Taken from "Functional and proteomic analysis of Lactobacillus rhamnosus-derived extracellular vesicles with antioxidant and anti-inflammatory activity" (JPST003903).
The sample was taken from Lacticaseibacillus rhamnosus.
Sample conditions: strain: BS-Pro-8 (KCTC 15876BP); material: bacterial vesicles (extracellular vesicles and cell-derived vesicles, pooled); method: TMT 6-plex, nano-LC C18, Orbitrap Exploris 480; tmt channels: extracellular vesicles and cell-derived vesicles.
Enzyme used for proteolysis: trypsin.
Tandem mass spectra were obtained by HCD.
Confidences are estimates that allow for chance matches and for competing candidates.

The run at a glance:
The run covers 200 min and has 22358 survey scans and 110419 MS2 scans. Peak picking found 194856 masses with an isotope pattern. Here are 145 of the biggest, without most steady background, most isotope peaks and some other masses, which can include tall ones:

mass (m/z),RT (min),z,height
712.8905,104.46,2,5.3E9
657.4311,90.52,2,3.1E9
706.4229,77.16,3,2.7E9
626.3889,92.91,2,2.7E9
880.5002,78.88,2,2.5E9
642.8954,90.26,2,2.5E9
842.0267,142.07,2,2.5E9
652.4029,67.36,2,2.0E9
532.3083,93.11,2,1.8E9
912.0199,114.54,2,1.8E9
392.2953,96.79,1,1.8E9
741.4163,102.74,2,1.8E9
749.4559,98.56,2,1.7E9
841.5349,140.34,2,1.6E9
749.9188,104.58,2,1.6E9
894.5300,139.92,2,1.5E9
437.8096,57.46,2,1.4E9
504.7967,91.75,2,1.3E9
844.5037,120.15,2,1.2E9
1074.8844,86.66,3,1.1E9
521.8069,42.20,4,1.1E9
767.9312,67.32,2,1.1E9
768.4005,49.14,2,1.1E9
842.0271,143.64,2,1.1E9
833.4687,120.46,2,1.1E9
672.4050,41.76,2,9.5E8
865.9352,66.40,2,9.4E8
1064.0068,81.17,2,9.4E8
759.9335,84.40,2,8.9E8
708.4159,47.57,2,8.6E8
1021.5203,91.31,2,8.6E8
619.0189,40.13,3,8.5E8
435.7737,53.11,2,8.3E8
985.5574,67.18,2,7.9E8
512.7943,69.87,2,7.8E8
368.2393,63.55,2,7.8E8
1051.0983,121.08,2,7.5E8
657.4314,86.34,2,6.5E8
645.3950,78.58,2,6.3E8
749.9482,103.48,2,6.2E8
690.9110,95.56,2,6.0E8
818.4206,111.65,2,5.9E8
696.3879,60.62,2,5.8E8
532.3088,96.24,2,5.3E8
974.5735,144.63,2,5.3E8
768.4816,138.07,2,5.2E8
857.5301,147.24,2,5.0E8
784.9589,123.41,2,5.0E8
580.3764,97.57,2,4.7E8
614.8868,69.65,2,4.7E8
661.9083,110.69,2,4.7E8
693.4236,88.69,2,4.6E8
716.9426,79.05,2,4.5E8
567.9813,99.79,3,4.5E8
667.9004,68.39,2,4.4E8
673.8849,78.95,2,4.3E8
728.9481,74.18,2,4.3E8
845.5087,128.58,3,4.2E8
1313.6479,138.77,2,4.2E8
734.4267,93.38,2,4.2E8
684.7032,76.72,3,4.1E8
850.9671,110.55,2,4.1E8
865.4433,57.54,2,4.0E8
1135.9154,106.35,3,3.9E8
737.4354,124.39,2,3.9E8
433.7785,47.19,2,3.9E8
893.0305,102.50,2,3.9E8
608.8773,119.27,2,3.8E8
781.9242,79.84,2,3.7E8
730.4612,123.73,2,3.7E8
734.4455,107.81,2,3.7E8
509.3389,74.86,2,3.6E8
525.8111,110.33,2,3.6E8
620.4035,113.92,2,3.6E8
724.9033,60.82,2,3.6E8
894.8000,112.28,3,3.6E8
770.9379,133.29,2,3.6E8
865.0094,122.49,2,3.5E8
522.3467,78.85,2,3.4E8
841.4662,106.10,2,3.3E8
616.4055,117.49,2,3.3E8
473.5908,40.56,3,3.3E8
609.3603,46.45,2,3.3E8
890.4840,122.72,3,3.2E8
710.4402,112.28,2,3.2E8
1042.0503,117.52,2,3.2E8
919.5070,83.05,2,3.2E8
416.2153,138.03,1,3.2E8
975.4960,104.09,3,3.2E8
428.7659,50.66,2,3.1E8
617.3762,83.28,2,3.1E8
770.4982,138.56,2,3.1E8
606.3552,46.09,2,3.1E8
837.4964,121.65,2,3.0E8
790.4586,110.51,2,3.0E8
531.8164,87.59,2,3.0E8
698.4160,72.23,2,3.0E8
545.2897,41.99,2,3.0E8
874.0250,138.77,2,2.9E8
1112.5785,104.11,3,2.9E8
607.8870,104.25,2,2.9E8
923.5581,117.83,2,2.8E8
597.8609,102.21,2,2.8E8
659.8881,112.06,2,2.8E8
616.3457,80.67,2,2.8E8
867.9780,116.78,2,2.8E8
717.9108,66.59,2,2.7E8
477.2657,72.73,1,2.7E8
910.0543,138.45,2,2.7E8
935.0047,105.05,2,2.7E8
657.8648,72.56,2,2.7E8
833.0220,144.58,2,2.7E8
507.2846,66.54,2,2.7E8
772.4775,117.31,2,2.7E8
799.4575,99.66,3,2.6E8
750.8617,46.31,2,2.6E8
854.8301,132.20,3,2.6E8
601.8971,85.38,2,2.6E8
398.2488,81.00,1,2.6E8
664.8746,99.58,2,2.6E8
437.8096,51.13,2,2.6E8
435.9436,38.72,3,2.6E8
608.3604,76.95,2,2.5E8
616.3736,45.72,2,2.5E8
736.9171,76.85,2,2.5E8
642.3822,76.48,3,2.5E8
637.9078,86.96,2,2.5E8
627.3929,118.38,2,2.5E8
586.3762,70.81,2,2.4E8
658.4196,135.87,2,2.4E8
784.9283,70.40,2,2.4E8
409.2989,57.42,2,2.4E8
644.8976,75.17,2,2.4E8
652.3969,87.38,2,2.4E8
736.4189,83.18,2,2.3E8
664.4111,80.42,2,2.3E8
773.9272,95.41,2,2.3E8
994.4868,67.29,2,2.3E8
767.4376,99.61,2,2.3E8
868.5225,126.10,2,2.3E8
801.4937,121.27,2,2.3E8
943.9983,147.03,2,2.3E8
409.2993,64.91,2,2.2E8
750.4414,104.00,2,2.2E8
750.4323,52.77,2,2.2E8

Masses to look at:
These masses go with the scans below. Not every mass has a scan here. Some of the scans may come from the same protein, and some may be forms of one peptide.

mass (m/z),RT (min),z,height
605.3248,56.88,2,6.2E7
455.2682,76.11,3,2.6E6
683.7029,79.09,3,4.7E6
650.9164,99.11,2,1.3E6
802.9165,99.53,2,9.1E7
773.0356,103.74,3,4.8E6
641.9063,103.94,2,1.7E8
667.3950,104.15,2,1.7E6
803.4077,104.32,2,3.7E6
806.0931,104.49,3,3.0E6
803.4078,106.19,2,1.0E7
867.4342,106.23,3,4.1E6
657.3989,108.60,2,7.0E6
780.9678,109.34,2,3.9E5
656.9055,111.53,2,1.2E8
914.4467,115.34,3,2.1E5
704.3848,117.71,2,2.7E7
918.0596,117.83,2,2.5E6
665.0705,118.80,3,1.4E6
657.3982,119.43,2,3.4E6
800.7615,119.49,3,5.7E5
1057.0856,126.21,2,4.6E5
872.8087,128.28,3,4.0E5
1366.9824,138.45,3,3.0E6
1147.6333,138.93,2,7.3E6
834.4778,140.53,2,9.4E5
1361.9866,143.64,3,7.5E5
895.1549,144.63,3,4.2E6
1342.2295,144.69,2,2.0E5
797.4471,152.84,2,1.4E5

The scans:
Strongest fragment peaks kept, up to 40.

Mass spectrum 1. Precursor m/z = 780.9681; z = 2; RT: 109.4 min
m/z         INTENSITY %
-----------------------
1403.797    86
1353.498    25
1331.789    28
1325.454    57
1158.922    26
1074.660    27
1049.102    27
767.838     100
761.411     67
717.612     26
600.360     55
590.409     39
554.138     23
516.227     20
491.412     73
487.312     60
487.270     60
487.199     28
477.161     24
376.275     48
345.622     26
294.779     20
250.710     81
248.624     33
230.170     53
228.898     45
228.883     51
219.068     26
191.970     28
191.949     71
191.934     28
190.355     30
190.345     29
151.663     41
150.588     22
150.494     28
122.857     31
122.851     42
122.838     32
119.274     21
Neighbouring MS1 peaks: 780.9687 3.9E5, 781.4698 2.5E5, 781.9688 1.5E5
Annotated peaks: none
Candidates: no reliable match

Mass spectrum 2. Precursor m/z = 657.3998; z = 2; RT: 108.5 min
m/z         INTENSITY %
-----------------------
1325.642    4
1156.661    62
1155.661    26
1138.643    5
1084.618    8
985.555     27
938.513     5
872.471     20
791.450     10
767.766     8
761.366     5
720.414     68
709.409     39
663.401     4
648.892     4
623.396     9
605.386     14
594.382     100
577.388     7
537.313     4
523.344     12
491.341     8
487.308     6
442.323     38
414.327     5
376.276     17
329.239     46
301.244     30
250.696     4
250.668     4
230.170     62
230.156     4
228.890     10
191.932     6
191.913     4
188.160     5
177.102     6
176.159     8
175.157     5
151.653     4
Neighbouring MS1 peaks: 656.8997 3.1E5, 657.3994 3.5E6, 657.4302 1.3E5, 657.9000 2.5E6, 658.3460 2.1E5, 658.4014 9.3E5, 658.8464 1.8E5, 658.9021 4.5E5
Annotated peaks:
376.276 → y1 +K[TMT6plex]
523.344 → y2 +F
594.382 → y3 +A
709.409 → y4 +N[Deamidated]
872.471 → y5 +Y
985.555 → y6 +L
329.239 → b1 +[TMT6plex]-V
442.323 → b2 +L
605.386 → b3 +Y
720.414 → b4 +N[Deamidated]
791.450 → b5 +A
938.513 → b6 +F
301.244 → a1
414.327 → a2
577.388 → a3
230.170 → intact tag
Candidates:
1. [TMT6plex]-VLYN[Deamidated]AFK[TMT6plex], 0.99
From: Choloylglycine hydrolase (BWR10_02285, A0AAC9LZK7)

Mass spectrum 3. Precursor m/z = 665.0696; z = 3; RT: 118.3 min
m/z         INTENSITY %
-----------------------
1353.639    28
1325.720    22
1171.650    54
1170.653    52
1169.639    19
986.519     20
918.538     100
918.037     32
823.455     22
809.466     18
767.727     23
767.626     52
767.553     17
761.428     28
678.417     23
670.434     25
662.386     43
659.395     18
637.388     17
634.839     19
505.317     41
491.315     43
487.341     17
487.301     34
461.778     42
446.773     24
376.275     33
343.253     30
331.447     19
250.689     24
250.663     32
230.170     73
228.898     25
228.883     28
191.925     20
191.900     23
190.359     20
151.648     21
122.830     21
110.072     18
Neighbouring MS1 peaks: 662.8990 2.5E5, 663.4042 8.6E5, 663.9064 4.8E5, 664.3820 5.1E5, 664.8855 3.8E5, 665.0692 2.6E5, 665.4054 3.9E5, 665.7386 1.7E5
Annotated peaks:
376.275 → y1 +K[TMT6plex]
662.386 → y7++
670.434 → b4
678.417 → b8++
809.466 → b10++ +FD
659.395 → p-NH3+++
230.170 → intact tag
Candidates:
1. [TMT6plex]-VLIDNK[TMT6plex]VDFDK[TMT6plex], 0.85
2. something else, 0.15
From: Uracil permease (HWN39_10290, A0A7Y7QH61)

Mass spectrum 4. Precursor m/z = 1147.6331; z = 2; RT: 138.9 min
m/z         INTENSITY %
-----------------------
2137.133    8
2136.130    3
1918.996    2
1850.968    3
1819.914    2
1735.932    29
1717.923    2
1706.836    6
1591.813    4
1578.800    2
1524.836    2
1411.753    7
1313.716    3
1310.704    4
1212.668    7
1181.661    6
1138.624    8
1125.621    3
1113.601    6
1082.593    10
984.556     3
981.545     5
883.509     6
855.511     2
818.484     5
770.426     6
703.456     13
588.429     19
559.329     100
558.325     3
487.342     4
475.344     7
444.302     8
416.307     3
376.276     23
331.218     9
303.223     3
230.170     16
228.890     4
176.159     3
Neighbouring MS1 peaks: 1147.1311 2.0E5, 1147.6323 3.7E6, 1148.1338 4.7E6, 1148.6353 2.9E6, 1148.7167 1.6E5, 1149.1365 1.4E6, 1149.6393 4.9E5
Annotated peaks:
376.276 → y1 +K[TMT6plex]
475.344 → y2 +V
588.429 → y3 +L
703.456 → y4 +D
818.484 → y5 +D
981.545 → y6 +Y
1082.593 → y7 +T
1181.661 → y8 +V
1310.704 → y9 +E
1411.753 → y10 +T
1524.836 → y11 +L
1735.932 → y13 +PN
1850.968 → y14 +D
331.218 → b1 +[TMT6plex]-T
444.302 → b2 +L
559.329 → b3 +D
770.426 → b5 +PN
883.509 → b6 +L
984.556 → b7 +T
1113.601 → b8 +E
1212.668 → b9 +V
1313.716 → b10 +T
1591.813 → b12 +YD
1706.836 → b13 +D
1819.914 → b14 +L
1918.996 → b15 +V
1717.923 → y13-H2O
303.223 → a1
416.307 → a2
855.511 → a6
1138.624 → p-H2O++
230.170 → intact tag
Candidates:
1. [TMT6plex]-TLDPNLTEVTYDDLVK[TMT6plex], 0.99
From: Choloylglycine hydrolase (BWR10_02285, A0AAC9LZK7)

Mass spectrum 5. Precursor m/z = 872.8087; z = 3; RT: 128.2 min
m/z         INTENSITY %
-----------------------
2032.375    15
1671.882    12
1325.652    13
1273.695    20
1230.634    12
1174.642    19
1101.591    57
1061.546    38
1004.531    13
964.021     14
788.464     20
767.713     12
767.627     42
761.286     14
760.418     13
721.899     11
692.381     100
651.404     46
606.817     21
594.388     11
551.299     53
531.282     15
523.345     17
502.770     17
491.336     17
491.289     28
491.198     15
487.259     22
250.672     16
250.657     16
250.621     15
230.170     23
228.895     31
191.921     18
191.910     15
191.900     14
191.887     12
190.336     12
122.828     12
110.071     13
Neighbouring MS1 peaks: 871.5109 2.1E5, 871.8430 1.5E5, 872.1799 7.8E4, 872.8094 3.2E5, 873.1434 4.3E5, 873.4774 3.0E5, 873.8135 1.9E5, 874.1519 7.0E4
Annotated peaks:
523.345 → y2 +FK[TMT6plex]
594.388 → y3 +A
651.404 → y4 +G
788.464 → y5 +H
502.770 → y7++ +TD
1101.591 → y8 +P
551.299 → y8++
1230.634 → y9 +E
721.899 → y11++ +VI
692.381 → b4
1004.531 → b8
1061.546 → b9 +G
1174.642 → b10 +L
1273.695 → b11 +V
606.817 → y9-H2O++
110.071 → imm H
230.170 → intact tag
Candidates:
1. [TMT6plex]-TFVDPSGAGLVIEPTDHGAFK[TMT6plex], 0.99
From: Choloylglycine hydrolase (BWR10_02285, A0AAC9LZK7)

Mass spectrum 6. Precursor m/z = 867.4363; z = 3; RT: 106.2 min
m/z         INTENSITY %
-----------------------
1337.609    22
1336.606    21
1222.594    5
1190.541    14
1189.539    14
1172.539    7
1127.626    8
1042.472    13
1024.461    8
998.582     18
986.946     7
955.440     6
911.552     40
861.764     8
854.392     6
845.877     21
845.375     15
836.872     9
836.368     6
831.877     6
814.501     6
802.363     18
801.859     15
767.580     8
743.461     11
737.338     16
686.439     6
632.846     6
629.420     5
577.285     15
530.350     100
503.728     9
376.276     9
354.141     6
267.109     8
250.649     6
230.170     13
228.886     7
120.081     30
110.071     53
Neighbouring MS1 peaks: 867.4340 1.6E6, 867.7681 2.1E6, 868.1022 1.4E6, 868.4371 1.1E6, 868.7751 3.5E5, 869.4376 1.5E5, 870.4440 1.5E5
Annotated peaks:
376.276 → y1 +K[TMT6plex]
530.350 → y3 +PG
629.420 → y4 +V
686.439 → y5 +G
743.461 → y6 +G
814.501 → y7 +A
911.552 → y8 +P
998.582 → y9 +S
1127.626 → y10 +E
632.846 → y11++ +H
577.285 → b3 +[TMT6plex]-TMD
854.392 → b5 +YN
955.440 → b6 +T
1042.472 → b7 +S
1189.539 → b8 +F
1336.606 → b9 +F
737.338 → b10++ +H
801.859 → b11++ +E
845.375 → b12++ +S
1024.461 → b7-H2O
861.764 → p-NH3+++
267.109 → int. HE
354.141 → int. HES
110.071 → imm H
120.081 → imm F
230.170 → intact tag
802.363 → b11++ iso1
845.877 → b12++ iso1
1190.541 → b8 iso1
1337.609 → b9 iso1
Candidates:
1. [TMT6plex]-TMDYNTSFFHESPAGGVPGK[TMT6plex], 0.99
From: Choloylglycine hydrolase (BWR10_02285, A0AAC9LZK7)

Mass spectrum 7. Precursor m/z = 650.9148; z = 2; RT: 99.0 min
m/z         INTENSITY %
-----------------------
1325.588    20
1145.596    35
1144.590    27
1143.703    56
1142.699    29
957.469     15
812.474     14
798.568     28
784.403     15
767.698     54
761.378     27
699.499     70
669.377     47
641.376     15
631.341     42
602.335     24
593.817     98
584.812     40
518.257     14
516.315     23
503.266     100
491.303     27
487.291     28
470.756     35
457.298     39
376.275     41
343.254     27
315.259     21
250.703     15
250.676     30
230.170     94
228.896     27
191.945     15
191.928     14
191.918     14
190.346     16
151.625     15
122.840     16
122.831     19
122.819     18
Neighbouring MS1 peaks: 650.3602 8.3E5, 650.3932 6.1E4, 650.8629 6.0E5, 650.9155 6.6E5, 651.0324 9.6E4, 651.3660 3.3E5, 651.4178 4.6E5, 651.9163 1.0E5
Annotated peaks:
376.275 → y1 +K[TMT6plex]
699.499 → y4 +PLL
798.568 → y5 +V
457.298 → y6++ +D
503.266 → b3 +[TMT6plex]-TGD
602.335 → b4 +V
812.474 → b6 +PL
230.170 → intact tag
Candidates:
1. [TMT6plex]-TGDVPLLK[TMT6plex], 0.80
2. something else, 0.20
From: LysR family transcriptional regulator (CYJ91_09865, A0AAP8IZC8), if the peptide is right

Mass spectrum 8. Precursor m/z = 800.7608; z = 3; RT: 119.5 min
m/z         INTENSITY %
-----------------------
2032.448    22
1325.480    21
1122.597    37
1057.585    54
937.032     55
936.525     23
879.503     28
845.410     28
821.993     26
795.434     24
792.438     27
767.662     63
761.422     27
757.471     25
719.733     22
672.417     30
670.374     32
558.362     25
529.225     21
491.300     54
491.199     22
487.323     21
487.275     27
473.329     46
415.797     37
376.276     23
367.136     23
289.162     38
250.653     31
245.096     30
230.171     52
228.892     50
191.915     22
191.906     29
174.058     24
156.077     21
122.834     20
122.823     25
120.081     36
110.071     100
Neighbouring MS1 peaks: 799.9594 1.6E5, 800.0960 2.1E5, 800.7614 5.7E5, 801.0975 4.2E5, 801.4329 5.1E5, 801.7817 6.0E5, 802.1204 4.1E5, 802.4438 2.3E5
Annotated peaks:
376.276 → y1 +K[TMT6plex]
473.329 → y2 +P
415.797 → y3++ +K[TMT6plex]
558.362 → y6++ +IGD
672.417 → y8++ +LD
757.471 → y10++ +AV
821.993 → y11++ +E
879.503 → y12++ +D
936.525 → y13++ +N
670.374 → y14+++ +H
174.058 → b1 +[Acetyl]-M
245.096 → b2 +A
529.225 → b4 +FH
367.136 → int. HND
110.071 → imm H
120.081 → imm F
230.171 → intact tag
Candidates:
1. [Acetyl]-MAFHNDEAVLDIGDK[TMT6plex]PK[TMT6plex], 0.99
From: Uracil permease (HWN39_10290, A0A7Y7QH61)

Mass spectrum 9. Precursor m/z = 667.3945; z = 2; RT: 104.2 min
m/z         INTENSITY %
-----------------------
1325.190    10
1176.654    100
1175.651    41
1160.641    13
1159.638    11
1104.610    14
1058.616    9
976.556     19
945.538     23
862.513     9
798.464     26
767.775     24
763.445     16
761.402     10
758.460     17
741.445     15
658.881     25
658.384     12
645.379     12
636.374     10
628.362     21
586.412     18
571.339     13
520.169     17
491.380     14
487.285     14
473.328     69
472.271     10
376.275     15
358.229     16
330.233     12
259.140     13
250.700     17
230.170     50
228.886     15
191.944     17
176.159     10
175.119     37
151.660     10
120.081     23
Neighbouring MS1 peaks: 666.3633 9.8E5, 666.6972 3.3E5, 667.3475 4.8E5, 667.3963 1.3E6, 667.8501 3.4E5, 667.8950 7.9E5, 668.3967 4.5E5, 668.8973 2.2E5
Annotated peaks:
175.119 → y1 +R
763.445 → y7
862.513 → y8 +V
976.556 → y9 +N
358.229 → b1 +[TMT6plex]-Q
472.271 → b2 +N
571.339 → b3 +V
628.362 → b4 +G
741.445 → b5 +I
798.464 → b6 +G
945.538 → b7 +F
1058.616 → b8 +L
259.140 → y2-NH3
330.233 → a1
658.384 → p-H2O++
658.881 → p-NH3++
120.081 → imm F
230.170 → intact tag
Candidates:
1. [TMT6plex]-QNVGIGFLTR, 0.99
From: LysR family transcriptional regulator (CYJ91_09865, A0AAP8IZC8)

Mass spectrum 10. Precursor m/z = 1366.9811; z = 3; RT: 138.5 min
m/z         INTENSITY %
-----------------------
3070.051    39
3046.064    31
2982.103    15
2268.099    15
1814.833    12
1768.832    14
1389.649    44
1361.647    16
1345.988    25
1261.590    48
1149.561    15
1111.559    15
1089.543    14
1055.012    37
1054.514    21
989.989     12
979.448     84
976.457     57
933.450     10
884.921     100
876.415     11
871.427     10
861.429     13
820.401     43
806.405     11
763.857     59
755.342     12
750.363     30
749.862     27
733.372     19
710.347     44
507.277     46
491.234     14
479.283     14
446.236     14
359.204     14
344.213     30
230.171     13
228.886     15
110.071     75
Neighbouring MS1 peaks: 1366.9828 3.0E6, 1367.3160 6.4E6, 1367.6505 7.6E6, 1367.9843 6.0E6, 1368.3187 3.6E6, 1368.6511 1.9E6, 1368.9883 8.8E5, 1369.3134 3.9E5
Annotated peaks:
359.204 → y3 +PSR
446.236 → y4 +S
710.347 → y6 +YT
979.448 → y9 +PGD
1149.561 → y11 +GL
344.213 → b1 +[TMT6plex]-N
507.277 → b2 +Y
733.372 → b4 +PE
861.429 → b6 +GA
976.457 → b7 +D
1089.543 → b8 +L
1261.590 → b10 +GD
1389.649 → b11 +Q
763.857 → b12++ +H
820.401 → b13++ +L
1768.832 → b14 +E
884.921 → b14++
933.450 → b15++ +P
989.989 → b16++ +I
1054.514 → b17++ +E
1814.833 → y18-CH4SO
755.342 → b12-NH3++
876.415 → b14-NH3++
479.283 → a2
1361.647 → a11
110.071 → imm H
230.171 → intact tag
1055.012 → b17++ iso1
Candidates:
1. [TMT6plex]-NYPEGADLGDQHLEPIELGTGYGM[Oxidation]FGLPGDYTSPSR, 0.99
From: Choloylglycine hydrolase (BWR10_02285, A0AAC9LZK7)

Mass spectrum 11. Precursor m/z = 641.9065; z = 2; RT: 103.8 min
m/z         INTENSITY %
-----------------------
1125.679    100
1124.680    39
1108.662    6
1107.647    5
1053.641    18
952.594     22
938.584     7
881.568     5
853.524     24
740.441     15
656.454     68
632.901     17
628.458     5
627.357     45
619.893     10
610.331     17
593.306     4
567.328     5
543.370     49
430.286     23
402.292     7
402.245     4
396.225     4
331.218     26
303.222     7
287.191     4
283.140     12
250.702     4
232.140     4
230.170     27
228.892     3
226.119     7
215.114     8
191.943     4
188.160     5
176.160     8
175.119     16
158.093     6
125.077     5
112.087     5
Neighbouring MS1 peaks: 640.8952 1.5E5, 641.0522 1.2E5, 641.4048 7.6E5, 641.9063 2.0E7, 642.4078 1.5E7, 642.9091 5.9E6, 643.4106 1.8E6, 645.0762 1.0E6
Annotated peaks:
175.119 → y1 +R
232.140 → y2 +G
402.245 → y4 +GL
627.357 → y6 +PQ
740.441 → y7 +I
853.524 → y8 +L
952.594 → y9 +V
331.218 → b1 +[TMT6plex]-T
430.286 → b2 +V
543.370 → b3 +L
656.454 → b4 +I
881.568 → b6 +PQ
938.584 → b7 +G
158.093 → y1-NH3
215.114 → y2-NH3
610.331 → y6-NH3
303.222 → a1
402.292 → a2
628.458 → a4
632.901 → p-H2O++
226.119 → int. PQ
283.140 → int. PQG
396.225 → int. IPQG
112.087 → imm R-NH3
230.170 → intact tag
Candidates:
1. [TMT6plex]-TVLIPQGLGR, 0.99
From: Choloylglycine hydrolase (BWR10_02285, A0AAC9LZK7)

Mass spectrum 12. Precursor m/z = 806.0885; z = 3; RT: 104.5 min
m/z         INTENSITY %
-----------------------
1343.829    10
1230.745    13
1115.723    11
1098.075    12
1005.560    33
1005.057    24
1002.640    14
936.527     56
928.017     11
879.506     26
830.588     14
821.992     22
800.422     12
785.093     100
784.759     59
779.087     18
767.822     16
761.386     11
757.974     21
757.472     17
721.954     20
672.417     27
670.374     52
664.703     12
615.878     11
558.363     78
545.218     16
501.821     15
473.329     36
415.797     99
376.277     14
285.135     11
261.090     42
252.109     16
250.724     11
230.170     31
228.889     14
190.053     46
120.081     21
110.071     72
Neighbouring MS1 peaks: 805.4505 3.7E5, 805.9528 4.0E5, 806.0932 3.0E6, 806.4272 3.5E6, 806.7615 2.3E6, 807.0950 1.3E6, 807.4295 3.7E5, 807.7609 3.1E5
Against scan 8, this peptide measures about 15.98 Da heavier. Recurring here: that scan's y3++, y6++, y8++, y10++, y11++, y12++, y13++ and y14+++. Moved by the same mass: scan 8's b4 to 545.218.
Annotated peaks:
376.277 → y1 +K[TMT6plex]
473.329 → y2 +P
830.588 → y3 +K[TMT6plex]
415.797 → y3++
1002.640 → y5 +GD
501.821 → y5++
1115.723 → y6 +I
558.363 → y6++
1230.745 → y7 +D
615.878 → y7++
1343.829 → y8 +L
672.417 → y8++
721.954 → y9++ +V
757.472 → y10++ +A
821.992 → y11++ +E
879.506 → y12++ +D
936.527 → y13++ +N
1005.057 → y14++ +H
670.374 → y14+++
190.053 → b1 +[Acetyl]-M[Oxidation]
261.090 → b2 +A
545.218 → b4 +FH
928.017 → y13-NH3++
784.759 → p-CH4SO+++
800.422 → p-NH3+++
252.109 → int. HN
285.135 → int. FH
110.071 → imm H
120.081 → imm F
230.170 → intact tag
757.974 → y10++ iso1
785.093 → p-CH4SO+++ iso1
1005.560 → y14++ iso1
Candidates:
1. [Acetyl]-M[Oxidation]AFHNDEAVLDIGDK[TMT6plex]PK[TMT6plex], 0.99
From: Uracil permease (HWN39_10290, A0A7Y7QH61)

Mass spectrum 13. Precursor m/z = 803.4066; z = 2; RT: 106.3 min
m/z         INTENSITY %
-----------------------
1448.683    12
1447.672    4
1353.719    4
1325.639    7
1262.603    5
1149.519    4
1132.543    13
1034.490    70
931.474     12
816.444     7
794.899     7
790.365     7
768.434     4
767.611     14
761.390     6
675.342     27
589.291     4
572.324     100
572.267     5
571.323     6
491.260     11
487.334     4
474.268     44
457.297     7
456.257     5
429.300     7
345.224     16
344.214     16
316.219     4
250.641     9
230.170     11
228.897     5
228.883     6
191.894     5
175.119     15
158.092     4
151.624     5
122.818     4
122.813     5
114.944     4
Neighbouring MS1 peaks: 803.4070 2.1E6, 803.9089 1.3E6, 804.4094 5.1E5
Annotated peaks:
175.119 → y1 +R
345.224 → y3 +GI
474.268 → y4 +E
675.342 → y6 +SN
790.365 → y7 +N[Deamidated]
1034.490 → y9 +PF
1149.519 → y10 +D
1262.603 → y11 +L
344.214 → b1 +[TMT6plex]-N
457.297 → b2 +L
572.324 → b3 +D
816.444 → b5 +PF
931.474 → b6 +N[Deamidated]
1132.543 → b8 +SN
158.092 → y1-NH3
456.257 → y4-H2O
316.219 → a1
429.300 → a2
794.899 → p-NH3++
230.170 → intact tag
Candidates:
1. [TMT6plex]-NLDPFN[Deamidated]SNEGIR, 0.65
2. [TMT6plex]-NLDPFNSN[Deamidated]EGIR, 0.35
From: Choloylglycine hydrolase (BWR10_02285, A0AAC9LZK7)

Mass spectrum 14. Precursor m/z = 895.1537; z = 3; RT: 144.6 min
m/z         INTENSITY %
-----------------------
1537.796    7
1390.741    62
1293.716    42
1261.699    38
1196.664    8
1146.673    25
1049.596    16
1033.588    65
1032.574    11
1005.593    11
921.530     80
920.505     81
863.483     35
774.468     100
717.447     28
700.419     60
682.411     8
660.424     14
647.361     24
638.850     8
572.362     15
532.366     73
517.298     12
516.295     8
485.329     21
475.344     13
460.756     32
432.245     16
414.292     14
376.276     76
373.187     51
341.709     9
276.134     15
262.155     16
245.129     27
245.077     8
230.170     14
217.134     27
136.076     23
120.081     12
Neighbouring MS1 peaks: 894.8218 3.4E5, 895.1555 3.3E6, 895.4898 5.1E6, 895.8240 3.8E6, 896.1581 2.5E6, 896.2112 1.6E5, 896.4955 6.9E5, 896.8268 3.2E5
Annotated peaks:
376.276 → y1 +K[TMT6plex]
475.344 → y2 +V
532.366 → y3 +G
660.424 → y4 +Q
717.447 → y5 +G
774.468 → y6 +G
921.530 → y7 +F
1049.596 → y8 +Q
1196.664 → y9 +F
1293.716 → y10 +P
647.361 → y10++
1537.796 → y12 +DE
414.292 → b2 +[TMT6plex]-AL
485.329 → b3 +A
572.362 → b4 +S
700.419 → b5 +Q
863.483 → b6 +Y
920.505 → b7 +G
1033.588 → b8 +L
1146.673 → b9 +L
1261.699 → b10 +D
1390.741 → b11 +E
1032.574 → y8-NH3
638.850 → y10-NH3++
682.411 → b5-H2O
1005.593 → a8
217.134 → int. PF-CO
245.077 → int. DE
245.129 → int. PF
276.134 → int. FQ
373.187 → int. PFQ
120.081 → imm F
136.076 → imm Y
230.170 → intact tag
Candidates:
1. [TMT6plex]-ALASQYGLLDEPFQFGGQGVK[TMT6plex], 0.99
From: Choloylglycine hydrolase (BWR10_02285, A0AAC9LZK7)

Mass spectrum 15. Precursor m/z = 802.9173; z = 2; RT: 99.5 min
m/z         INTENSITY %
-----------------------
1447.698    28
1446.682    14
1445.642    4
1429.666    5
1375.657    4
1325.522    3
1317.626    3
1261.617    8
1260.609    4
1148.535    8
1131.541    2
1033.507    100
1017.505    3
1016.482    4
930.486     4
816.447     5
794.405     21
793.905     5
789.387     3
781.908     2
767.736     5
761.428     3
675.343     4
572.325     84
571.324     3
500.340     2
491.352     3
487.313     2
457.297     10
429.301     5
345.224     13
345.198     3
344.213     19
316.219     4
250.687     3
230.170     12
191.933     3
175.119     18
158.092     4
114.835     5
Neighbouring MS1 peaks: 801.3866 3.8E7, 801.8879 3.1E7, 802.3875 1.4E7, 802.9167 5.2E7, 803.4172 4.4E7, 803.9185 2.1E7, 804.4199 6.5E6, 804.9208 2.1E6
Annotated peaks:
175.119 → y1 +R
345.224 → y3 +GI
675.343 → y6 +SNE
789.387 → y7 +N
1033.507 → y9 +PF
1148.535 → y10 +D
1261.617 → y11 +L
344.213 → b1 +[TMT6plex]-N
457.297 → b2 +L
572.325 → b3 +D
816.447 → b5 +PF
930.486 → b6 +N
1260.609 → b9 +SNE
1317.626 → b10 +G
158.092 → y1-NH3
1016.482 → y9-NH3
316.219 → a1
429.301 → a2
793.905 → p-H2O++
794.405 → p-NH3++
230.170 → intact tag
Candidates:
1. [TMT6plex]-NLDPFNSNEGIR, 0.99
From: Choloylglycine hydrolase (BWR10_02285, A0AAC9LZK7)

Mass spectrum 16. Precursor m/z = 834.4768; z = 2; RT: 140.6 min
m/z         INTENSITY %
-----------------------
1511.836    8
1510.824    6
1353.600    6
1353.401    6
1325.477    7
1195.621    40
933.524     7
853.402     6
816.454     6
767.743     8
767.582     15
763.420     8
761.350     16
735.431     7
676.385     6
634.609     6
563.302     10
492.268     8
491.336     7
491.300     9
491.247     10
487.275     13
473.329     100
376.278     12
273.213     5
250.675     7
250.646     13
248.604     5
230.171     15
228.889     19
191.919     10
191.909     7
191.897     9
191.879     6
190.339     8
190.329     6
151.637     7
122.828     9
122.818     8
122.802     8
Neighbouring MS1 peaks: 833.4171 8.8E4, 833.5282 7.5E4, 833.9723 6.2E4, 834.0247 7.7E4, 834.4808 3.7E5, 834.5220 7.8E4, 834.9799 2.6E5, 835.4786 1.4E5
Annotated peaks:
376.278 → y1 +K[TMT6plex]
473.329 → y2 +P
735.431 → y4 +FD
492.268 → b2 +[TMT6plex]-DF
563.302 → b3 +A
676.385 → b4 +L
763.420 → b5 +S
933.524 → b7 +AV
1195.621 → b9 +FD
816.454 → b6-H2O
230.171 → intact tag
Candidates:
1. [TMT6plex]-DFALSAVFDPK[TMT6plex], 0.99
From: 4-hydroxy-tetrahydrodipicolinate reductase (dapB, A0A508YRC1)

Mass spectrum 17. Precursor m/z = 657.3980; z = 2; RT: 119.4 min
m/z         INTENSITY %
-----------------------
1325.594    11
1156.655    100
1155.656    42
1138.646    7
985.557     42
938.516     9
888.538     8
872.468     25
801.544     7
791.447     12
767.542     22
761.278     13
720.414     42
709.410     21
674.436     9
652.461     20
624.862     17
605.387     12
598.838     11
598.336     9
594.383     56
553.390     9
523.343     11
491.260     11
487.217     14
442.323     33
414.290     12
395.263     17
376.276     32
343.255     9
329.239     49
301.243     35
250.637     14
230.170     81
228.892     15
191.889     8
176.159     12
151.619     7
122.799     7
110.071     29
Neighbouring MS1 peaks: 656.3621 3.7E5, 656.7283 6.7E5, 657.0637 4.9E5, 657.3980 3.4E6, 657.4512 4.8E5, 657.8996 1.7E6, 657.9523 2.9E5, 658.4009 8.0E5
Same precursor as scan 2, but 11 min later. Shared peaks include scan 2's b5, b6, y1, y2, y3, y4, y5 and y6.
Annotated peaks:
376.276 → y1 +K[TMT6plex]
523.343 → y2 +F
594.383 → y3 +A
709.410 → y4 +N[Deamidated]
872.468 → y5 +Y
985.557 → y6 +L
329.239 → b1 +[TMT6plex]-V
442.323 → b2 +L
605.387 → b3 +Y
720.414 → b4 +N[Deamidated]
791.447 → b5 +A
938.516 → b6 +F
301.243 → a1
230.170 → intact tag
Candidates:
1. [TMT6plex]-VLYN[Deamidated]AFK[TMT6plex], 0.99
From: Choloylglycine hydrolase (BWR10_02285, A0AAC9LZK7)

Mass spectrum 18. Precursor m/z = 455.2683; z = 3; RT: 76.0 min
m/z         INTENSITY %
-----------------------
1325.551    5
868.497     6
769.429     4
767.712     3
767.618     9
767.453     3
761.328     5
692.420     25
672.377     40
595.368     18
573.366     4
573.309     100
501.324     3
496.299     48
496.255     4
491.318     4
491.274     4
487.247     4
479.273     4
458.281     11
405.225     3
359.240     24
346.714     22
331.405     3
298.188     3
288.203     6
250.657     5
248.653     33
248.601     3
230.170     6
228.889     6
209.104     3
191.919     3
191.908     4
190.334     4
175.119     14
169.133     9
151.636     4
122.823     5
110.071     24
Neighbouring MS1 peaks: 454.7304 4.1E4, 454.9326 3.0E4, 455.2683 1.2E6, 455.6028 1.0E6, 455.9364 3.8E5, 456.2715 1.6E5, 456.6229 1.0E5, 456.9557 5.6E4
Annotated peaks:
175.119 → y1 +R
288.203 → y2 +I
359.240 → y3 +A
496.299 → y4 +H
248.653 → y4++
595.368 → y5 +V
298.188 → y5++
692.420 → y6 +P
346.714 → y6++
458.281 → b2 +[TMT6plex]-ID
573.309 → b3 +D
672.377 → b4 +V
769.429 → b5 +P
868.497 → b6 +V
479.273 → y4-NH3
209.104 → int. HA
405.225 → int. PVHA
110.071 → imm H
230.170 → intact tag
Candidates:
1. [TMT6plex]-IDDVPVHAIR, 0.99
From: 4-hydroxy-tetrahydrodipicolinate reductase (dapB, A0A508YRC1)

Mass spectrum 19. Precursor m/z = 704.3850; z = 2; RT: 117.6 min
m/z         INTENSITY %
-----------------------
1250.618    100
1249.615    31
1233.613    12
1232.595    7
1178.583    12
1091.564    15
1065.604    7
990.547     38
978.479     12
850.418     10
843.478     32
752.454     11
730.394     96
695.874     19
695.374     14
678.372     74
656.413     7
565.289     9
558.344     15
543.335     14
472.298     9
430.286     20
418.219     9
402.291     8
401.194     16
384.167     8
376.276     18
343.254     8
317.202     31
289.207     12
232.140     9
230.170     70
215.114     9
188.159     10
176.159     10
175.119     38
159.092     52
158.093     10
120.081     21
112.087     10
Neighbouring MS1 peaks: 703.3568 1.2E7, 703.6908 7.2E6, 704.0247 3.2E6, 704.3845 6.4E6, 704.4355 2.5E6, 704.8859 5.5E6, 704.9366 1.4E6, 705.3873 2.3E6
Annotated peaks:
175.119 → y1 +R
232.140 → y2 +G
418.219 → y3 +W
565.289 → y4 +F
678.372 → y5 +I
850.418 → y7 +GD
978.479 → y8 +Q
1091.564 → y9 +L
317.202 → b1 +[TMT6plex]-S
430.286 → b2 +L
558.344 → b3 +Q
730.394 → b5 +GD
843.478 → b6 +I
990.547 → b7 +F
158.093 → y1-NH3
215.114 → y2-NH3
401.194 → y3-NH3
289.207 → a1
402.291 → a2
695.374 → p-H2O++
695.874 → p-NH3++
112.087 → imm R-NH3
120.081 → imm F
159.092 → imm W
230.170 → intact tag
Candidates:
1. [TMT6plex]-SLQGDIFWGR, 0.99
From: Choloylglycine hydrolase (BWR10_02285, A0AAC9LZK7)

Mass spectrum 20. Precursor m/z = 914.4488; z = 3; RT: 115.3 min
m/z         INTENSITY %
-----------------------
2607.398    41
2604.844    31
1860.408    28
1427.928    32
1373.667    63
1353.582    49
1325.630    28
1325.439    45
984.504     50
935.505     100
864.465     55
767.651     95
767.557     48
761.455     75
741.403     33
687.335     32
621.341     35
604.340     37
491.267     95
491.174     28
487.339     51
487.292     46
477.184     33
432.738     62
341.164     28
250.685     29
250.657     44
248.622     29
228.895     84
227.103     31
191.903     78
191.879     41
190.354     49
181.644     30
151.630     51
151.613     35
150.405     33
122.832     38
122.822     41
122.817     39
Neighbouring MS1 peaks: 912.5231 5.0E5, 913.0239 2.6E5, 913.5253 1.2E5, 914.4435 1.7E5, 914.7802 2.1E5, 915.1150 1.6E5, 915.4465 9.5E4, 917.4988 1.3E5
Annotated peaks:
604.340 → y5
741.403 → y6 +H
984.504 → y8 +GW
1373.667 → y11 +PEY
687.335 → y11++
621.341 → b3 +[TMT6plex]-LYD
864.465 → b6 +SVG
935.505 → b7 +A
Candidates:
1. [TMT6plex]-LYDSVGAMTNSPEYGWHTTNLR, 0.90
From: Choloylglycine hydrolase (BWR10_02285, A0AAC9LZK7)

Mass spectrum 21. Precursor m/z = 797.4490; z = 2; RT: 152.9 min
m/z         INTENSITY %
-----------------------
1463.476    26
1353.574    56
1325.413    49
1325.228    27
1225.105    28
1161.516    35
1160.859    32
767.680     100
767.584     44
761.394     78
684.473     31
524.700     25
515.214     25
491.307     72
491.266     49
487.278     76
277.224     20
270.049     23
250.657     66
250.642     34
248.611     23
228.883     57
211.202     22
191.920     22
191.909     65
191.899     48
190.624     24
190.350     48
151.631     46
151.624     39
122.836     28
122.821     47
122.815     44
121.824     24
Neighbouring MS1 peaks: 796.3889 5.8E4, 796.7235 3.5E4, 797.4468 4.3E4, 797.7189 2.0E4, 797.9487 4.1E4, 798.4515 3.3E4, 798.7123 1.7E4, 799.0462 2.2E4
Annotated peaks: none
Candidates: no peptide assigned

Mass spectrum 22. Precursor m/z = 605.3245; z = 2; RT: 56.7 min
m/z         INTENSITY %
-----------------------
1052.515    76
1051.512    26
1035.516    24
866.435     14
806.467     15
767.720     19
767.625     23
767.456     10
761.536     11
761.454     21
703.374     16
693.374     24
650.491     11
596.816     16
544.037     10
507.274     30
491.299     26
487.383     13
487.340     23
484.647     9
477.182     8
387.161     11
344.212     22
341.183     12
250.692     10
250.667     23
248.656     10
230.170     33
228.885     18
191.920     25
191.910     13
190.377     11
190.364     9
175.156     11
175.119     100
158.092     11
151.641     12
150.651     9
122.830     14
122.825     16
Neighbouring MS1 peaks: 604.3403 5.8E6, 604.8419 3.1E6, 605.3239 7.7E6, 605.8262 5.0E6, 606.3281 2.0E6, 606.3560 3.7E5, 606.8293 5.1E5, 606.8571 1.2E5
Annotated peaks:
175.119 → y1 +R
703.374 → y6
866.435 → y7 +Y
344.212 → b1 +[TMT6plex]-N
507.274 → b2 +Y
693.374 → b4 +VS
806.467 → b5 +L
1035.516 → b7 +ND
158.092 → y1-NH3
387.161 → y3-NH3
596.816 → p-NH3++
230.170 → intact tag
Candidates:
1. [TMT6plex]-NYVSLNDR, 0.75
2. something else, 0.25
From: Choloylglycine hydrolase (BWR10_02285, A0AAC9LZK7), if the peptide is right

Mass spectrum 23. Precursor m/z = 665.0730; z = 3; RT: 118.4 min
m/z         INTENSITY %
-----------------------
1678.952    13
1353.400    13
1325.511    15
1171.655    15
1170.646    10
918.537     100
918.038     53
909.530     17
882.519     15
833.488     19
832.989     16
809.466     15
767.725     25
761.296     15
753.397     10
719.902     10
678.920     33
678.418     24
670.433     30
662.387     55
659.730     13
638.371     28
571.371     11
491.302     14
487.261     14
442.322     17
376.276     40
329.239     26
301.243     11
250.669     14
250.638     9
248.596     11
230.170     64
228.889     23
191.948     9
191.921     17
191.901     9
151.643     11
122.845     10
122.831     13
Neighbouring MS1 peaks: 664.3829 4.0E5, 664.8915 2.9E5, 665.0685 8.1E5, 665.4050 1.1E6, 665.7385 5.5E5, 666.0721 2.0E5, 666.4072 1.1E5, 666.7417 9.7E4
The same precursor as scan 3 and at about the same time. Shared peaks include scan 3's b4, b8++, b10++, y1 and y7++.
Annotated peaks:
376.276 → y1 +K[TMT6plex]
491.302 → y2 +D
638.371 → y3 +F
753.397 → y4 +D
662.387 → y7++ +NK[TMT6plex]V
719.902 → y8++ +D
832.989 → y10++ +LI
329.239 → b1 +[TMT6plex]-V
442.322 → b2 +L
670.433 → b4 +ID
571.371 → b6++ +NK[TMT6plex]
678.418 → b8++ +VD
809.466 → b10++ +FD
301.243 → a1
230.170 → intact tag
678.920 → b8++ iso1
833.488 → y10++ iso1
Candidates:
1. [TMT6plex]-VLIDNK[TMT6plex]VDFDK[TMT6plex], 0.99
From: Uracil permease (HWN39_10290, A0A7Y7QH61)

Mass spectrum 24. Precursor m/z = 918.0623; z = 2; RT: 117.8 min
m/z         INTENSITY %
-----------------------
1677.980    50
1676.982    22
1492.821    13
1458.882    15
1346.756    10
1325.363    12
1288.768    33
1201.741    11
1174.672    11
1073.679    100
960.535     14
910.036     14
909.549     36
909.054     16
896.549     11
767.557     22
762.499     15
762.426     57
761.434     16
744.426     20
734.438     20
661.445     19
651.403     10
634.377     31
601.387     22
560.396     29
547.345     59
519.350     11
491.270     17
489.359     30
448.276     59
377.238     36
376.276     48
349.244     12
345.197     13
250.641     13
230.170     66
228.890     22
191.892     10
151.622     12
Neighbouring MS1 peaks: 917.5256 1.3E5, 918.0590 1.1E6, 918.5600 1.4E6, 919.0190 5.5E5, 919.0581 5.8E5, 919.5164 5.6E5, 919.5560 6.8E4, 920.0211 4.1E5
Annotated peaks:
376.276 → y1 +K[TMT6plex]
489.359 → y2 +I
560.396 → y3 +A
661.445 → y4 +T
762.499 → y5 +T
1073.679 → y8 +PTI
1201.741 → y9 +Q
1288.768 → y10 +S
1458.882 → y12 +AV
377.238 → b1 +[TMT6plex]-F
448.276 → b2 +A
547.345 → b3 +V
634.377 → b4 +S
762.426 → b5 +Q
960.535 → b7 +PT
1174.672 → b9 +IT
1346.756 → b11 +TA
744.426 → b5-H2O
349.244 → a1
519.350 → a3
734.438 → a5
909.054 → p-H2O++
909.549 → p-NH3++
230.170 → intact tag
Candidates:
1. [TMT6plex]-FAVSQPTITTAIK[TMT6plex], 0.99
From: LysR family transcriptional regulator (CYJ91_09865, A0AAP8IZC8)

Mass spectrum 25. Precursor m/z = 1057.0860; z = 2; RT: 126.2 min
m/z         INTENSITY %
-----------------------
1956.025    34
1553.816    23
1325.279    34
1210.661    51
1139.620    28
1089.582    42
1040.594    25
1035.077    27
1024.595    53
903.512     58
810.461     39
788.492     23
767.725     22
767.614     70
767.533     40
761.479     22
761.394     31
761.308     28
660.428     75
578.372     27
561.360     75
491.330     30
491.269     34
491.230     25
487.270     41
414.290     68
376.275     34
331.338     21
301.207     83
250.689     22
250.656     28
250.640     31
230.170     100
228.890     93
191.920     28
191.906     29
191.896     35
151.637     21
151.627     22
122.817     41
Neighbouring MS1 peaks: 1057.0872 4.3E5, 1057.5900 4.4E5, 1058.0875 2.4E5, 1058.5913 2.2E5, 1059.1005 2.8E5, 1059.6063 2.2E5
Annotated peaks:
376.275 → y1 +K[TMT6plex]
578.372 → y3 +TT
810.461 → y5 +TM
1024.595 → y7 +TL
1139.620 → y8 +N[Deamidated]
1210.661 → y9 +A
301.207 → b1 +[TMT6plex]-A
414.290 → b2 +I
561.360 → b3 +F
660.428 → b4 +V
788.492 → b5 +Q
903.512 → b6 +D
1089.582 → b8 +AN[Deamidated]
230.170 → intact tag
Candidates:
1. [TMT6plex]-AIFVQDAN[Deamidated]TLTMTTK[TMT6plex], 0.99
From: Choloylglycine hydrolase (BWR10_02285, A0AAC9LZK7)

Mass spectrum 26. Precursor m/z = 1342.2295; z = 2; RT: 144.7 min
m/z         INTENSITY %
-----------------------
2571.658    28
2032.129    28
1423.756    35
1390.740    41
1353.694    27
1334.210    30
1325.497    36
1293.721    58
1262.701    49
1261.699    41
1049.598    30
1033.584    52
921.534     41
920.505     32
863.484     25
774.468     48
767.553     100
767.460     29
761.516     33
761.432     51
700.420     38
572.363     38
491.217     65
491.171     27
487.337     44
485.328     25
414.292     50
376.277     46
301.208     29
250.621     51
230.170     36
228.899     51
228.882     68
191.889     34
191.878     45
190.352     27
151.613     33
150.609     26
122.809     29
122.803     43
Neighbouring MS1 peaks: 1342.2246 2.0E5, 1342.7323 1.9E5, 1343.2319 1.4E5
The same neutral mass as scan 14, in a different charge state and at about the same time. Shared peaks include that scan's b8, b10, b11, y1, y6, y7, y8 and y10.
Annotated peaks:
376.277 → y1 +K[TMT6plex]
774.468 → y6
921.534 → y7 +F
1049.598 → y8 +Q
1293.721 → y10 +PF
301.208 → b1 +[TMT6plex]-A
414.292 → b2 +L
485.328 → b3 +A
572.363 → b4 +S
700.420 → b5 +Q
863.484 → b6 +Y
920.505 → b7 +G
1033.584 → b8 +L
1261.699 → b10 +LD
1390.740 → b11 +E
230.170 → intact tag
1262.701 → b10 iso1
Candidates:
1. [TMT6plex]-ALASQYGLLDEPFQFGGQGVK[TMT6plex], 0.99
From: Choloylglycine hydrolase (BWR10_02285, A0AAC9LZK7)

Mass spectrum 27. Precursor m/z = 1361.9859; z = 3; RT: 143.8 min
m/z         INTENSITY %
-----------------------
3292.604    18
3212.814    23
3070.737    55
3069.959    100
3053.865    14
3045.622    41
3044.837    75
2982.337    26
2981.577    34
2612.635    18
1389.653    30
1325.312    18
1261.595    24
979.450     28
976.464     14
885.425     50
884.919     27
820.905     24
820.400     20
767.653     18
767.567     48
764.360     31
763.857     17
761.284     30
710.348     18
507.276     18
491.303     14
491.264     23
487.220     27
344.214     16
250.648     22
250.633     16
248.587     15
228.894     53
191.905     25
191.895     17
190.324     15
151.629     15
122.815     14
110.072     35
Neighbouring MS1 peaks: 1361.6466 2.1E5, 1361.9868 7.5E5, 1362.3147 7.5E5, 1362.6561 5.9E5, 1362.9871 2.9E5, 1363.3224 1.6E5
Annotated peaks:
710.348 → y6
979.450 → y9 +PGD
344.214 → b1 +[TMT6plex]-N
507.276 → b2 +Y
976.464 → b7
1261.595 → b10 +LGD
1389.653 → b11 +Q
763.857 → b12++ +H
820.400 → b13++ +L
884.919 → b14++ +E
110.072 → imm H
764.360 → b12++ iso1
820.905 → b13++ iso1
885.425 → b14++ iso1
Candidates:
1. [TMT6plex]-NYPEGADLGDQHLEPIELGTGYGMFGLPGDYTSPSR with an M+1 precursor, 0.90
From: Choloylglycine hydrolase (BWR10_02285, A0AAC9LZK7)

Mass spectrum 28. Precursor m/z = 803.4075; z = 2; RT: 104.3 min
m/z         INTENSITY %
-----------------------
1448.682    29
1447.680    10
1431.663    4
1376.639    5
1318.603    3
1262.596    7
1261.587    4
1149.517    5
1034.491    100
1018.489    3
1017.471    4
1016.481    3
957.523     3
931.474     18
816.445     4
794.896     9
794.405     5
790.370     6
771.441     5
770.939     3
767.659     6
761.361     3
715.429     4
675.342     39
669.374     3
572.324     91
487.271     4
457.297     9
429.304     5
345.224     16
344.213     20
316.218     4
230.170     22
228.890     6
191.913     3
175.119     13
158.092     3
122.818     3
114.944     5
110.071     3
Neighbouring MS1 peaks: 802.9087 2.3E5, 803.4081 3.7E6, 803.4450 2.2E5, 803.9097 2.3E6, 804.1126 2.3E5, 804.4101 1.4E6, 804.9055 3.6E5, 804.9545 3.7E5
Relative to scan 15, the neutral mass is about 0.98 Da heavier. Recurring here: scan 15's b1, b2, b3, b5, y1, y3 and y6. Moved by the same mass: scan 15's b6 to 931.474, b9 to 1261.587, b10 to 1318.603, y7 to 790.370, y9 to 1034.491.
Annotated peaks:
175.119 → y1 +R
345.224 → y3 +GI
675.342 → y6 +SNE
790.370 → y7 +N[Deamidated]
1034.491 → y9 +PF
1149.517 → y10 +D
1262.596 → y11 +L
344.213 → b1 +[TMT6plex]-N
457.297 → b2 +L
572.324 → b3 +D
669.374 → b4 +P
816.445 → b5 +F
931.474 → b6 +N[Deamidated]
1261.587 → b9 +SNE
1318.603 → b10 +G
158.092 → y1-NH3
1016.481 → y9-H2O
1017.471 → y9-NH3
316.218 → a1
429.304 → a2
794.405 → p-H2O++
794.896 → p-NH3++
230.170 → intact tag
Candidates:
1. [TMT6plex]-NLDPFN[Deamidated]SNEGIR, 0.99
From: Choloylglycine hydrolase (BWR10_02285, A0AAC9LZK7)

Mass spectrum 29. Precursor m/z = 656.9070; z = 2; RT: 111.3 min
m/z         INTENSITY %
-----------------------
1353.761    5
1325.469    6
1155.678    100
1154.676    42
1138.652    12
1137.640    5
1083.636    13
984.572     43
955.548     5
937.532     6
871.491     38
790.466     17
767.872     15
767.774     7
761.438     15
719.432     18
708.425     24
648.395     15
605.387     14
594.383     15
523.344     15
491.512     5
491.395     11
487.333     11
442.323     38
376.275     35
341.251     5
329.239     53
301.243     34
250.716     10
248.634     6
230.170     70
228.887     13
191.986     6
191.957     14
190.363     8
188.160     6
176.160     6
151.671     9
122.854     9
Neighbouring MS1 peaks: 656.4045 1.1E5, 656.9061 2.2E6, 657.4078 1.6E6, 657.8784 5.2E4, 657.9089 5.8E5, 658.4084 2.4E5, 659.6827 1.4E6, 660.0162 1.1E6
Relative to scan 17, this peptide measures about 0.98 Da lighter. Shared peaks include that scan's b1, b2, b3, y1, y2 and y3. Shifted by that mass: that scan's b4 to 719.432, b5 to 790.466, b6 to 937.532, y4 to 708.425, y5 to 871.491.
Annotated peaks:
376.275 → y1 +K[TMT6plex]
523.344 → y2 +F
594.383 → y3 +A
708.425 → y4 +N
871.491 → y5 +Y
984.572 → y6 +L
329.239 → b1 +[TMT6plex]-V
442.323 → b2 +L
605.387 → b3 +Y
719.432 → b4 +N
790.466 → b5 +A
937.532 → b6 +F
301.243 → a1
648.395 → p-NH3++
230.170 → intact tag
Candidates:
1. [TMT6plex]-VLYNAFK[TMT6plex], 0.99
From: Choloylglycine hydrolase (BWR10_02285, A0AAC9LZK7)

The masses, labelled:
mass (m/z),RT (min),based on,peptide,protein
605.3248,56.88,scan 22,[TMT6plex]-NYVSLNDR (uncertain),"Choloylglycine hydrolase (A0AAC9LZK7), if the peptide is right"
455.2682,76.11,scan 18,[TMT6plex]-IDDVPVHAIR,dapB
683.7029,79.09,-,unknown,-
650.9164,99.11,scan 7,[TMT6plex]-TGDVPLLK[TMT6plex] (uncertain),"LysR family transcriptional regulator (A0AAP8IZC8), if the peptide is right"
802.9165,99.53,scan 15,[TMT6plex]-NLDPFNSNEGIR,Choloylglycine hydrolase (A0AAC9LZK7)
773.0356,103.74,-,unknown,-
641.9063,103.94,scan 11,[TMT6plex]-TVLIPQGLGR,Choloylglycine hydrolase (A0AAC9LZK7)
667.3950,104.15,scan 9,[TMT6plex]-QNVGIGFLTR,LysR family transcriptional regulator (A0AAP8IZC8)
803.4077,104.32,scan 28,[TMT6plex]-NLDPFN[Deamidated]SNEGIR,Choloylglycine hydrolase (A0AAC9LZK7)
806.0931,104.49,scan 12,[Acetyl]-M[Oxidation]AFHNDEAVLDIGDK[TMT6plex]PK[TMT6plex],Uracil permease (A0A7Y7QH61)
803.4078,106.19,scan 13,[TMT6plex]-NLDPFN[Deamidated]SNEGIR (site uncertain),Choloylglycine hydrolase (A0AAC9LZK7)
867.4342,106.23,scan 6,[TMT6plex]-TMDYNTSFFHESPAGGVPGK[TMT6plex],Choloylglycine hydrolase (A0AAC9LZK7)
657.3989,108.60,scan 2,[TMT6plex]-VLYN[Deamidated]AFK[TMT6plex],Choloylglycine hydrolase (A0AAC9LZK7)
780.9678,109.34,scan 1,unknown,-
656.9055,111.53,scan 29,[TMT6plex]-VLYNAFK[TMT6plex],Choloylglycine hydrolase (A0AAC9LZK7)
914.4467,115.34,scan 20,[TMT6plex]-LYDSVGAMTNSPEYGWHTTNLR,Choloylglycine hydrolase (A0AAC9LZK7)
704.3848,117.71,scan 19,[TMT6plex]-SLQGDIFWGR,Choloylglycine hydrolase (A0AAC9LZK7)
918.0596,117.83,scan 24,[TMT6plex]-FAVSQPTITTAIK[TMT6plex],LysR family transcriptional regulator (A0AAP8IZC8)
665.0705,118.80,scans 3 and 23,[TMT6plex]-VLIDNK[TMT6plex]VDFDK[TMT6plex],Uracil permease (A0A7Y7QH61)
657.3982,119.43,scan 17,[TMT6plex]-VLYN[Deamidated]AFK[TMT6plex],Choloylglycine hydrolase (A0AAC9LZK7)
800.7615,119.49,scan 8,[Acetyl]-MAFHNDEAVLDIGDK[TMT6plex]PK[TMT6plex],Uracil permease (A0A7Y7QH61)
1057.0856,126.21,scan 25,[TMT6plex]-AIFVQDAN[Deamidated]TLTMTTK[TMT6plex],Choloylglycine hydrolase (A0AAC9LZK7)
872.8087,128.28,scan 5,[TMT6plex]-TFVDPSGAGLVIEPTDHGAFK[TMT6plex],Choloylglycine hydrolase (A0AAC9LZK7)
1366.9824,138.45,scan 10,[TMT6plex]-NYPEGADLGDQHLEPIELGTGYGM[Oxidation]FGLPGDYTSPSR,Choloylglycine hydrolase (A0AAC9LZK7)
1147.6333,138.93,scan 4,[TMT6plex]-TLDPNLTEVTYDDLVK[TMT6plex],Choloylglycine hydrolase (A0AAC9LZK7)
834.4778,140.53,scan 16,[TMT6plex]-DFALSAVFDPK[TMT6plex],dapB
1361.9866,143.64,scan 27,[TMT6plex]-NYPEGADLGDQHLEPIELGTGYGMFGLPGDYTSPSR with an M+1 precursor,Choloylglycine hydrolase (A0AAC9LZK7)
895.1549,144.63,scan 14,[TMT6plex]-ALASQYGLLDEPFQFGGQGVK[TMT6plex],Choloylglycine hydrolase (A0AAC9LZK7)
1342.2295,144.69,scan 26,[TMT6plex]-ALASQYGLLDEPFQFGGQGVK[TMT6plex],Choloylglycine hydrolase (A0AAC9LZK7)
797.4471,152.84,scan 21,unknown,-

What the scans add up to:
- Scans 2, 4, 5, 6, 10, 11, 13, 14, 15, 17, 19, 20, 25, 26, 27, 28 and 29: 11 peptides of Choloylglycine hydrolase (BWR10_02285, A0AAC9LZK7). These scans cover residues 9-38, 128-148, 154-196, 205-240, 250-278 and 301-331 of its 338 residues. Scan 22 may belong here too.
- Scans 3, 8, 12 and 23: 2 peptides of Uracil permease (HWN39_10290, A0A7Y7QH61). These scans cover residues 1-17 and 365-375 of its 435 residues.
- Scans 9 and 24: 2 peptides of LysR family transcriptional regulator (CYJ91_09865, A0AAP8IZC8). These scans cover residues 25-37 and 234-243 of its 292 residues. Scan 7 may belong here too.
- Scans 16 and 18: 2 peptides of 4-hydroxy-tetrahydrodipicolinate reductase (dapB, A0A508YRC1). These scans cover residues 26-36 and 190-199 of its 255 residues.